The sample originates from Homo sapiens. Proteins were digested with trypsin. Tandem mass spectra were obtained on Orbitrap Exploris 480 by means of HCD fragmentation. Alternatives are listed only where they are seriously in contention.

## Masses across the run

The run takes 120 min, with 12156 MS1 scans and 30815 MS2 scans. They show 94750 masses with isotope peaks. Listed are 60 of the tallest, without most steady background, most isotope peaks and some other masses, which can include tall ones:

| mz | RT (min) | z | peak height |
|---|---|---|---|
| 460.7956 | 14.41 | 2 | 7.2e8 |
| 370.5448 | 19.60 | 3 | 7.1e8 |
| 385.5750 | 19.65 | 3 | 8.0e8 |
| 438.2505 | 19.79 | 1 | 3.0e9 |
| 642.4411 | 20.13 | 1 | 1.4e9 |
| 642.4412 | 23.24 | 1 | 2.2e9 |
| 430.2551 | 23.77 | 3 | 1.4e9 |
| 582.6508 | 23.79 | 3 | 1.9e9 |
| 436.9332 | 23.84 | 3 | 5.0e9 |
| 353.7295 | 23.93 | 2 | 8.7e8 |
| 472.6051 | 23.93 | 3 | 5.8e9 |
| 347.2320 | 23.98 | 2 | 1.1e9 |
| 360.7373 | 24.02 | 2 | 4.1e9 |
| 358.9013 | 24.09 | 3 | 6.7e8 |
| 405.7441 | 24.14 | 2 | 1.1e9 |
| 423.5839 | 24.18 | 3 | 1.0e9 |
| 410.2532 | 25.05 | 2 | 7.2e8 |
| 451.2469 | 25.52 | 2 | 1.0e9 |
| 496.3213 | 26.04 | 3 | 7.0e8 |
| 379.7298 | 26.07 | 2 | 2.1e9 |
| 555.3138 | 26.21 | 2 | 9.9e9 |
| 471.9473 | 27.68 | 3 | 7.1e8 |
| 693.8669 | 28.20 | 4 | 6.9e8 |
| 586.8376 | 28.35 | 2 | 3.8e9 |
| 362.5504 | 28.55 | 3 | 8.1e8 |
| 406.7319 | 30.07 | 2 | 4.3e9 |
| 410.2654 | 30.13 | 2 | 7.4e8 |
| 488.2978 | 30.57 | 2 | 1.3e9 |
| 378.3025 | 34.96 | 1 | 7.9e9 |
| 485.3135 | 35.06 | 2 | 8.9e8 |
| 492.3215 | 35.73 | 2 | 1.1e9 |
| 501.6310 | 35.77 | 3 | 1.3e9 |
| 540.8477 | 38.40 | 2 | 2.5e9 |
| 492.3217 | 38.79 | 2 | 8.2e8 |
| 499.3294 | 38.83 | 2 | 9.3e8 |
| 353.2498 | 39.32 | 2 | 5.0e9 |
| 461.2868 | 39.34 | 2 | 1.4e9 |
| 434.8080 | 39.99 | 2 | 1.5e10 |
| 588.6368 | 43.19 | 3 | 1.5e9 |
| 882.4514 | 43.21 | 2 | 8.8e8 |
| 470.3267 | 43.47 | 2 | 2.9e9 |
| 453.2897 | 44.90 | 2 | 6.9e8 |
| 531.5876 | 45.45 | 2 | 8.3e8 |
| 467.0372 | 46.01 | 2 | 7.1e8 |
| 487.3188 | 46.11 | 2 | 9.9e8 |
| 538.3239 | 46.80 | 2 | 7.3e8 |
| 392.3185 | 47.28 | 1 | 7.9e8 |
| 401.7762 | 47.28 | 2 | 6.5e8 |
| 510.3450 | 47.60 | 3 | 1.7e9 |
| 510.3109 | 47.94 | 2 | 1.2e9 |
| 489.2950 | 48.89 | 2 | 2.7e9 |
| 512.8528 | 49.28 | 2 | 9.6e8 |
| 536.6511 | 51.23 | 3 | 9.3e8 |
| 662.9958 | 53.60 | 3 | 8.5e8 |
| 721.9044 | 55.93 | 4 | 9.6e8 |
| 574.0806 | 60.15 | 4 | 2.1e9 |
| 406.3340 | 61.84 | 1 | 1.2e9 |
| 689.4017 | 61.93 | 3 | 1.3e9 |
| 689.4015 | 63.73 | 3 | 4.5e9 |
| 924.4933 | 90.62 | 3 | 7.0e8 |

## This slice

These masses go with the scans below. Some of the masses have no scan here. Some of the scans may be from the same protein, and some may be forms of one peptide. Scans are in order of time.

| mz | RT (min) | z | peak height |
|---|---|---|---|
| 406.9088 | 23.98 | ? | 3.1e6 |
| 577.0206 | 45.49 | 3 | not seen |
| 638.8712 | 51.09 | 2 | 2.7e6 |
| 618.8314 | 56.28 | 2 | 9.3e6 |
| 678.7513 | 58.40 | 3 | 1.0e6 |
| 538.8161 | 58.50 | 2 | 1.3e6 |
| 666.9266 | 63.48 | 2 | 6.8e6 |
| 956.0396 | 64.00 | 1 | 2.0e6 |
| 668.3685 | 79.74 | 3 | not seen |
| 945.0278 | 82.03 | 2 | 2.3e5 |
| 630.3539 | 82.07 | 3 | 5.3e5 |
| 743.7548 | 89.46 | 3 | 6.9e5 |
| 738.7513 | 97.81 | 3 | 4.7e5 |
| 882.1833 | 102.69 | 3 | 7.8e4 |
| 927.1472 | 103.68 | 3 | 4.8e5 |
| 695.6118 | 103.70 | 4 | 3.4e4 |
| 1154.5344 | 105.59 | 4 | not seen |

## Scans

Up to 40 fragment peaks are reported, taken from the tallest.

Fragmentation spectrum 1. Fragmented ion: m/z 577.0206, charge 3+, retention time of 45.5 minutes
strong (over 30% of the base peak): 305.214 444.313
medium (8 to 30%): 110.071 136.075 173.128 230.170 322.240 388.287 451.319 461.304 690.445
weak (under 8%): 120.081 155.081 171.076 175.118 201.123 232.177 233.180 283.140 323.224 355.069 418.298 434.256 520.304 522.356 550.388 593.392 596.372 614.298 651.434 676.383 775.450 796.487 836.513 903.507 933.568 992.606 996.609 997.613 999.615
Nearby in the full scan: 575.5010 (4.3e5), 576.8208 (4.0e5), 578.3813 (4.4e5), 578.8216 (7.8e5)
Peak labels: y1+ +K[TMTpro] = 451.32 | y2+ +V = 550.39 | y3+ +T = 651.43 | y5+ +GQ = 836.51 | y6+ +P = 933.57 | b2+ +SI = 201.12 | b4+ +YK[TMTpro] = 796.49 | a2+ = 173.13 | immonium Y = 136.08 | tag ion = 305.21
Hits:
#1 SIYK[TMTpro]PGQTVK[TMTpro] - 90%
Source protein: Alpha-2-macroglobulin (A2M, P01023)

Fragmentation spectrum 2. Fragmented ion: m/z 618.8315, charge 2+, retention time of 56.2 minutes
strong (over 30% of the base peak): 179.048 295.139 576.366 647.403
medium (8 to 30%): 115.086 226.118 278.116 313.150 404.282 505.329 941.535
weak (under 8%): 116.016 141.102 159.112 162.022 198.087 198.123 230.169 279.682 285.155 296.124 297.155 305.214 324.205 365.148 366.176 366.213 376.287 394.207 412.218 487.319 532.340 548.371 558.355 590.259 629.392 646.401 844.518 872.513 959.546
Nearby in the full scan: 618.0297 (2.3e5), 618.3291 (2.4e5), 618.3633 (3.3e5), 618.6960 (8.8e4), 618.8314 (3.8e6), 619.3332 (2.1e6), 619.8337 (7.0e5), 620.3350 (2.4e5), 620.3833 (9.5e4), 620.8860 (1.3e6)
Peak labels: y1+ +C[Carbamidomethyl] = 179.05 | y2+ +V = 278.12 | y3+ +S = 365.15 | y5+ +PQ = 590.26 | b1+ +[TMTpro]-V = 404.28 | b2+ +T = 505.33 | b3+ +A = 576.37 | b4+ +A = 647.40 | b6+ +PQ = 872.51 | b7+ +S = 959.55 | b2-H2O+ = 487.32 | b3-H2O+ = 558.36 | b4-H2O+ = 629.39 | b7-H2O+ = 941.54 | a1+ = 376.29 | a3+ = 548.37 | a6+ = 844.52 | internal PQ-CO = 198.12 | internal PQ = 226.12 | internal PQS-H2O = 295.14 | internal APQ = 297.16 | internal PQS = 313.15 | internal PQSV = 412.22 | tag ion = 305.21
Hits:
#1 [TMTpro]-VTAAPQSVC[Carbamidomethyl] - 99%
Source protein: Alpha-2-macroglobulin (A2M, P01023)

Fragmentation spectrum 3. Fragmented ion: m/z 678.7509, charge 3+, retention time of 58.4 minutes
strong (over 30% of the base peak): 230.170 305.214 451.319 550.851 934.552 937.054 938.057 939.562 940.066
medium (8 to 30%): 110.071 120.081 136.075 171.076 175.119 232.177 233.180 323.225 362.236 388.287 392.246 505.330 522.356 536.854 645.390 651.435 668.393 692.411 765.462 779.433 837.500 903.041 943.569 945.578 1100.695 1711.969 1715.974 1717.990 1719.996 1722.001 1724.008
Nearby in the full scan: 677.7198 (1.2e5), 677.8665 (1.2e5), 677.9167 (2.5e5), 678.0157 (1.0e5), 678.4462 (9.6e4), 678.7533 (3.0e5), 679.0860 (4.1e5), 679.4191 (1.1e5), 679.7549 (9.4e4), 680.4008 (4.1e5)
Peak labels: y1+ +K[TMTpro] = 451.32 | y3+ +TV = 651.44 | y5+ +GQ[Deamidated] = 837.50 | y6+ +P = 934.55 | y8++ +YK[TMTpro] = 765.46 | b1+ +[TMTpro]-S = 392.25 | b2+ +I = 505.33 | b3+ +Y = 668.39 | b4+ +K[TMTpro] = 1100.70 | b4++ = 550.85 | b7++ +PGQ[Deamidated] = 692.41 | immonium Y = 136.08 | tag ion = 305.21
Hits:
#1 [TMTpro]-SIYK[TMTpro]PGQ[Deamidated]TVK[TMTpro] - 98%
Source protein: Alpha-2-macroglobulin (A2M, P01023)

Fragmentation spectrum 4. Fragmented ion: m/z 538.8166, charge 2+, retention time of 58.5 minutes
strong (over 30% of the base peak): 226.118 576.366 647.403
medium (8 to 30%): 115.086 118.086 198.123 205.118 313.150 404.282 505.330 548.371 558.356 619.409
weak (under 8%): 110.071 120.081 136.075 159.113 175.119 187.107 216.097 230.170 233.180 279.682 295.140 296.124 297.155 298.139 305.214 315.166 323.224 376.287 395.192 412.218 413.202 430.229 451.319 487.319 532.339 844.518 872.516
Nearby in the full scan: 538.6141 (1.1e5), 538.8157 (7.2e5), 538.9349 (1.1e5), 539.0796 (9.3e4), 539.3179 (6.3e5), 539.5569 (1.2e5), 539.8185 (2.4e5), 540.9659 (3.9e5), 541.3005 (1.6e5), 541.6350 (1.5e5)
Against scan 2, the neutral mass is about 160.03 Da lighter. The peaks in common include scan 2's b1+, b2+, b3+, b4+ and b6+. Shifted by that mass: scan 2's y2+ to 118.09 (y1+ here), y3+ to 205.12 (y2+ here), y5+ to 430.23 (y4+ here).
Peak labels: y1+ +V = 118.09 | y2+ +S = 205.12 | y4+ +PQ = 430.23 | b1+ +[TMTpro]-V = 404.28 | b2+ +T = 505.33 | b3+ +A = 576.37 | b4+ +A = 647.40 | b6+ +PQ = 872.52 | y2-H2O+ = 187.11 | y3-H2O+ = 315.17 | y4-H2O+ = 412.22 | y4-NH3+ = 413.20 | b2-H2O+ = 487.32 | b3-H2O+ = 558.36 | a1+ = 376.29 | a3+ = 548.37 | a4+ = 619.41 | a6+ = 844.52 | internal PQ-CO = 198.12 | internal QS = 216.10 | internal PQ = 226.12 | internal PQS-H2O = 295.14 | internal APQ = 297.16 | internal PQS = 313.15 | tag ion = 305.21
Hits:
#1 [TMTpro]-VTAAPQSV - 99%
Source protein: Alpha-2-macroglobulin (A2M, P01023)

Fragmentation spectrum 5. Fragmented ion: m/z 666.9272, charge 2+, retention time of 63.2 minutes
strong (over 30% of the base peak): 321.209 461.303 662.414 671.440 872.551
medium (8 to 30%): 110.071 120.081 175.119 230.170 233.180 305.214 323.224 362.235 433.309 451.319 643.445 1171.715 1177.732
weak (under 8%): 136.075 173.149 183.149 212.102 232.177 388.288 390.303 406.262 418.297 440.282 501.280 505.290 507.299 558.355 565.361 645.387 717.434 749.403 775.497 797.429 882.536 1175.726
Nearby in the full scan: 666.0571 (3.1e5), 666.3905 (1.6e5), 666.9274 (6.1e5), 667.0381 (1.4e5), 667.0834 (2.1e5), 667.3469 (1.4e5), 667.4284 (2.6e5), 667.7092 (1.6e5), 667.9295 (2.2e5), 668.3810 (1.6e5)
Peak labels: y1+ +K[TMTpro] = 451.32 | y2+ +N = 565.36 | y3+ +P = 662.41 | y4+ +I = 775.50 | y5+ +P = 872.55 | b1+ +[TMTpro]-G = 362.24 | b2+ +V = 461.30 | b3+ +P = 558.36 | b4+ +I = 671.44 | b6+ +PN = 882.54 | y3-NH3+ = 645.39 | a2+ = 433.31 | a4+ = 643.45 | internal PN = 212.10 | tag ion = 305.21
Hits:
#1 [TMTpro]-GVPIPNK[TMTpro] - 99%
Source protein: Alpha-2-macroglobulin (A2M, P01023) (or a close relative)

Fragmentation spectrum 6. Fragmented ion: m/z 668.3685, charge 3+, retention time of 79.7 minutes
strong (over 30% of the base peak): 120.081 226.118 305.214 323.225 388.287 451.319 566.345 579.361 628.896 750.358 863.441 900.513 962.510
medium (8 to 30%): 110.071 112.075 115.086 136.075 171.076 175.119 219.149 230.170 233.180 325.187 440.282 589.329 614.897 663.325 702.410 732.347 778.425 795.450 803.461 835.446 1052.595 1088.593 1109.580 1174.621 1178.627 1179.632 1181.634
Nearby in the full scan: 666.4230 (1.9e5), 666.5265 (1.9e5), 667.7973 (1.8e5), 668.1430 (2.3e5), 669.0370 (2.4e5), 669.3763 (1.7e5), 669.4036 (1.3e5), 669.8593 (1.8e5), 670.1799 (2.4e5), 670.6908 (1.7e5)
Peak labels: y1+ +K[TMTpro] = 451.32 | y2+ +D = 566.35 | y4+ +QT = 795.45 | b3+ +[TMTpro]-NED = 663.33 | b4+ +S = 750.36 | b5+ +L = 863.44 | b6+ +V = 962.51 | b7+ +F = 1109.58 | y4-NH3+ = 778.43 | b4-H2O+ = 732.35 | a5+ = 835.45 | immonium F = 120.08 | tag ion = 305.21
Hits:
#1 [TMTpro]-NEDSLVFVQTDK[TMTpro] - 99%
Source protein: Alpha-2-macroglobulin (A2M, P01023)

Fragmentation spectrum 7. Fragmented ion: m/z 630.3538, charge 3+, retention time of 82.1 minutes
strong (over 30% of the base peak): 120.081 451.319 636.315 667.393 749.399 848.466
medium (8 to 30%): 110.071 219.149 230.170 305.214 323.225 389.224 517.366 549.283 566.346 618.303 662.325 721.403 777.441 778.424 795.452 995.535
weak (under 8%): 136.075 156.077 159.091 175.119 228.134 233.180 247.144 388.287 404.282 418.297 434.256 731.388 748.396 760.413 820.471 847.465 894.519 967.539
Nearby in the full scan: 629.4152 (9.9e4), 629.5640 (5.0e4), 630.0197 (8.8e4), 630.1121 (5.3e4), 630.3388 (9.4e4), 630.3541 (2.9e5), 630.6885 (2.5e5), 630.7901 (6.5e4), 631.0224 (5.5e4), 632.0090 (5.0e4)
Relative to scan 6, the neutral mass is about 114.04 Da lighter. Recurring here: that scan's y1+, y2+ and y4+. Shifted by that mass: scan 6's b3+ to 549.28 (b2+ here), b4+ to 636.32 (b3+ here), b5+ to 749.40 (b4+ here), b6+ to 848.47 (b5+ here), b7+ to 995.54 (b6+ here).
Peak labels: y1+ +K[TMTpro] = 451.32 | y2+ +D = 566.35 | y3+ +T = 667.39 | y4+ +Q = 795.45 | y5+ +V = 894.52 | b1+ +[TMTpro]-E = 434.26 | b2+ +D = 549.28 | b3+ +S = 636.32 | b4+ +L = 749.40 | b5+ +V = 848.47 | b6+ +F = 995.54 | y4-H2O+ = 777.44 | y4-NH3+ = 778.42 | y4-H2O++ = 389.22 | b3-H2O+ = 618.30 | b4-H2O+ = 731.39 | a4+ = 721.40 | a5+ = 820.47 | a6+ = 967.54 | internal VF-CO = 219.15 | internal VQ = 228.13 | internal VF = 247.14 | immonium F = 120.08 | tag ion = 305.21
Hits:
#1 [TMTpro]-EDSLVFVQTDK[TMTpro] - 99%
Source protein: Alpha-2-macroglobulin (A2M, P01023)

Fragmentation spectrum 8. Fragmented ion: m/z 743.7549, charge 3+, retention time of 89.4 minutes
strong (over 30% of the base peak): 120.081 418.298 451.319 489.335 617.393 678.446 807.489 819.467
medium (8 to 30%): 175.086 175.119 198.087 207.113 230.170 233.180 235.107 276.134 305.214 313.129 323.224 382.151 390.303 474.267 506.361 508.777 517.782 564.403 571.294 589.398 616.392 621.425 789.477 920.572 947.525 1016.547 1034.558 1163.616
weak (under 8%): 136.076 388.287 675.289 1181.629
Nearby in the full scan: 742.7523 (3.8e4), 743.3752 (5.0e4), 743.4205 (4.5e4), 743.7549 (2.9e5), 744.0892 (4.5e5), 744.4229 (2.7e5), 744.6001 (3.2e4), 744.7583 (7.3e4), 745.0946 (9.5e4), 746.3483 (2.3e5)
Peak labels: y1+ +K[TMTpro] = 451.32 | y2+ +L = 564.40 | y3+ +G = 621.43 | y4+ +G = 678.45 | y5+ +E = 807.49 | y6+ +L = 920.57 | b1+ +[TMTpro]-I = 418.30 | b2+ +A = 489.34 | b3+ +Q = 617.39 | b4+ +W[Oxidation] = 819.47 | b5+ +Q = 947.53 | b6+ +S = 1034.56 | b7+ +F = 1181.63 | y5-H2O+ = 789.48 | b6-H2O+ = 1016.55 | b7-H2O+ = 1163.62 | a1+ = 390.30 | a3+ = 589.40 | internal SF-CO = 207.11 | internal SF = 235.11 | internal FQ = 276.13 | immonium F = 120.08 | tag ion = 305.21
Hits:
#1 [TMTpro]-IAQW[Oxidation]QSFQLEGGLK[TMTpro] - 90%
Source protein: Alpha-2-macroglobulin (A2M, P01023)

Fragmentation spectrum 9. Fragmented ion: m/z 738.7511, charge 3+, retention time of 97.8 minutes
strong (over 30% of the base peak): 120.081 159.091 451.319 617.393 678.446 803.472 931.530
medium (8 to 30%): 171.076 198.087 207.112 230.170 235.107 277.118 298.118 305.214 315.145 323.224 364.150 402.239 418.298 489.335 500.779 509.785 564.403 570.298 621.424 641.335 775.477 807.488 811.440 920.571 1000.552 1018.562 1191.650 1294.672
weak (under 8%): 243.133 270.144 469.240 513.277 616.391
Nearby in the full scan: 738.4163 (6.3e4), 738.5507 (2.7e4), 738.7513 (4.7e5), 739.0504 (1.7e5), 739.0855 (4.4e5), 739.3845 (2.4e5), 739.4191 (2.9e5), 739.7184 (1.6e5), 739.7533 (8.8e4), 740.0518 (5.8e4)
Compared with scan 8, this peptide measures about 15.01 Da lighter. Shared peaks include scan 8's b2+, b3+, y1+, y2+, y3+, y4+, y5+ and y6+.
Peak labels: y1+ +K[TMTpro] = 451.32 | y2+ +L = 564.40 | y3+ +G = 621.42 | y4+ +G = 678.45 | y5+ +E = 807.49 | y6+ +L = 920.57 | b1+ +[TMTpro]-I = 418.30 | b2+ +A = 489.34 | b3+ +Q = 617.39 | b4+ +W = 803.47 | b5+ +Q = 931.53 | b6+ +S = 1018.56 | b8+ +FQ[Deamidated] = 1294.67 | b6-H2O+ = 1000.55 | a4+ = 775.48 | internal SF-CO = 207.11 | internal SF = 235.11 | internal Q[Deamidated]L = 243.13 | internal FQ[Deamidated] = 277.12 | internal QW = 315.15 | internal SFQ[Deamidated] = 364.15 | immonium F = 120.08 | immonium W = 159.09 | tag ion = 305.21
Hits:
#1 [TMTpro]-IAQWQSFQ[Deamidated]LEGGLK[TMTpro] - 95%
Source protein: Alpha-2-macroglobulin (A2M, P01023)

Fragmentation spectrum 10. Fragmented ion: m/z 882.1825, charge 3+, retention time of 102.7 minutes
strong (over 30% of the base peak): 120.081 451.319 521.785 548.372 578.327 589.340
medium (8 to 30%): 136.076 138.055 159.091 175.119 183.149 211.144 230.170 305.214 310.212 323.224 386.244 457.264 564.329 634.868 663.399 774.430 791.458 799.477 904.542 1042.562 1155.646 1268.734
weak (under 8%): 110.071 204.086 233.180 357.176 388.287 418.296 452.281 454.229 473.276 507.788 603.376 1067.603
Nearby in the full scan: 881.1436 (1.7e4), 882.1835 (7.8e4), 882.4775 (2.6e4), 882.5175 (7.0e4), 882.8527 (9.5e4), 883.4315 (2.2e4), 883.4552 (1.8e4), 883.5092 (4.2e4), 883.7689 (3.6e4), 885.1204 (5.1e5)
Peak labels: y1+ +K[TMTpro] = 451.32 | y2+ +P = 548.37 | y3+ +D = 663.40 | y4+ +Q = 791.46 | y5+ +I = 904.54 | y6+ +Y = 1067.60 | b1+ +[TMTpro]-F = 452.28 | b2+ +H = 589.34 | b4+ +PL = 799.48 | b5++ +N = 457.26 | b6+ +E = 1042.56 | b6++ = 521.79 | b7+ +L = 1155.65 | b7++ = 578.33 | b8+ +I = 1268.73 | b8++ = 634.87 | y4-NH3+ = 774.43 | internal PL-CO = 183.15 | internal PL = 211.14 | internal PLV = 310.21 | internal LNE = 357.18 | internal PLNE = 454.23 | internal PLVY = 473.28 | immonium H = 110.07 | immonium F = 120.08 | immonium Y = 136.08 | tag ion = 305.21
Hits:
#1 [TMTpro]-FHPLNELIPLVYIQDPK[TMTpro] - 99%
Source protein: Alpha-2-macroglobulin (A2M, P01023)

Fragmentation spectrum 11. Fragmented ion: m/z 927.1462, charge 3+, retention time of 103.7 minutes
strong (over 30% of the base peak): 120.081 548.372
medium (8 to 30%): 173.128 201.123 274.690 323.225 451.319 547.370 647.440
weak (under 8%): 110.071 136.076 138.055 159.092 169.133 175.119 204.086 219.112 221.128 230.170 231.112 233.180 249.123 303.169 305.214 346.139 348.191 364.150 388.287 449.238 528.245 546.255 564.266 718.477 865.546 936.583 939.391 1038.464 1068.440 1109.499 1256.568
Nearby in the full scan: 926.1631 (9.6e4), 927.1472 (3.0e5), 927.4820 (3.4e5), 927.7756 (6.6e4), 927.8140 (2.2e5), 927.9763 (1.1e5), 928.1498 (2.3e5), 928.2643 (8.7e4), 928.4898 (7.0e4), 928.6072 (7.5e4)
Peak labels: y1+ +K[TMTpro] = 451.32 | y2+ +P = 548.37 | y2++ = 274.69 | y3+ +V = 647.44 | y4+ +A = 718.48 | y5+ +F = 865.55 | y6+ +A = 936.58 | b2+ +SL = 201.12 | b3+ +F = 348.19 | b4+ +T = 449.24 | b5+ +D = 564.27 | b5-H2O+ = 546.26 | a2+ = 173.13 | internal AF = 219.11 | internal FT-CO = 221.13 | internal FT-H2O = 231.11 | internal FT = 249.12 | internal FTD-H2O = 346.14 | internal FTD = 364.15 | immonium H = 110.07 | immonium F = 120.08 | tag ion = 305.21
Hits:
#1 SLFTDLEAENDVLHC[Carbamidomethyl]VAFAVPK[TMTpro] - 90%
Source protein: Alpha-2-macroglobulin (A2M, P01023)

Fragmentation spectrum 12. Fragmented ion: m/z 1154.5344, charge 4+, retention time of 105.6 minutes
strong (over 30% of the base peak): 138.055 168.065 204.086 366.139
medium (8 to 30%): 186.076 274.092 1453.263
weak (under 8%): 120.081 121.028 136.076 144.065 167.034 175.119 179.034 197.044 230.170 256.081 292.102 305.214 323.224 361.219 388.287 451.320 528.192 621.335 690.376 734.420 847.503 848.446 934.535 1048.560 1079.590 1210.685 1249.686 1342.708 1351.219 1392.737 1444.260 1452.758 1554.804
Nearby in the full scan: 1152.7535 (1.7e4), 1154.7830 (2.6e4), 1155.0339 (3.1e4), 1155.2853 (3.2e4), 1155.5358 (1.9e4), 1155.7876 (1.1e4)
Peak labels: y1+ +R = 175.12 | y3+ +SV = 361.22 | y6+ +SLE = 690.38 | y8+ +SA = 848.45 | y10+ +TV = 1048.56 | b3+ +[TMTpro]-GC[Carbamidomethyl]V = 621.34 | b4+ +L = 734.42 | b5+ +L = 847.50 | b6+ +S = 934.54 | b8+ +YL = 1210.69 | b11+ +NET = 1554.80 | b7-H2O+ = 1079.59 | HexNAc fragment oxonium = 138.06 | HexNAc fragment oxonium = 144.07 | HexNAc-2H2O oxonium = 168.07 | HexNAc-H2O oxonium = 186.08 | HexNAc oxonium = 204.09 | NeuAc-H2O oxonium = 274.09 | NeuAc oxonium = 292.10 | HexHexNAc oxonium = 366.14 | Hex2HexNAc oxonium = 528.19 | Y0++ = 1351.22 | Y1++ = 1452.76 | immonium Y = 136.08 | tag ion = 305.21 | Y1++ M+1 = 1453.26
Hits:
#1 [TMTpro]-GC[Carbamidomethyl]VLLSYLN[Glycan:HexNAc4Hex5NeuAc1]ETVTVSASLESVR - 90%
Source protein: Alpha-2-macroglobulin (A2M, P01023)

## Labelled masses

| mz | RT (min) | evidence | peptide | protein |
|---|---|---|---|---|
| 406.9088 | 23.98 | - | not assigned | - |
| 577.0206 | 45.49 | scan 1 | SIYK[TMTpro]PGQTVK[TMTpro] | A2M |
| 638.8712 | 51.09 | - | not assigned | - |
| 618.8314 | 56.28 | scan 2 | [TMTpro]-VTAAPQSVC[Carbamidomethyl] | A2M |
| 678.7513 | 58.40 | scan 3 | [TMTpro]-SIYK[TMTpro]PGQ[Deamidated]TVK[TMTpro] | A2M |
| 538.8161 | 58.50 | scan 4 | [TMTpro]-VTAAPQSV | A2M |
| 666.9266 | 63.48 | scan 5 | [TMTpro]-GVPIPNK[TMTpro] | A2M (or a close relative) |
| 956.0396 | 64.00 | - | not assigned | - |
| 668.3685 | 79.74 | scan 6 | [TMTpro]-NEDSLVFVQTDK[TMTpro] | A2M |
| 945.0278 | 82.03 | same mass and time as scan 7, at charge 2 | [TMTpro]-EDSLVFVQTDK[TMTpro] | A2M |
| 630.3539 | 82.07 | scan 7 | [TMTpro]-EDSLVFVQTDK[TMTpro] | A2M |
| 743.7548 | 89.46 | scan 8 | [TMTpro]-IAQW[Oxidation]QSFQLEGGLK[TMTpro] | A2M |
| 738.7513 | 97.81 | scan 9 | [TMTpro]-IAQWQSFQ[Deamidated]LEGGLK[TMTpro] | A2M |
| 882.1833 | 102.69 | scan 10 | [TMTpro]-FHPLNELIPLVYIQDPK[TMTpro] | A2M |
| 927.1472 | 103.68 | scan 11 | SLFTDLEAENDVLHC[Carbamidomethyl]VAFAVPK[TMTpro] | A2M |
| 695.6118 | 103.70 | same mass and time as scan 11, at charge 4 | SLFTDLEAENDVLHC[Carbamidomethyl]VAFAVPK[TMTpro] | A2M |
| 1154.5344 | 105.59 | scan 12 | [TMTpro]-GC[Carbamidomethyl]VLLSYLN[Glycan:HexNAc4Hex5NeuAc1]ETVTVSASLESVR | A2M |

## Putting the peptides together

- Scans 1, 2, 3, 4, 5, 6, 7, 8, 9, 10, 11 and 12: 10 peptides of Alpha-2-macroglobulin (A2M, P01023). These scans cover residues 47-68, 72-93, 124-145, 155-171, 175-188, 376-382 and 587-595 of its 1474 residues. 1 of the peptides could also come from a close relative.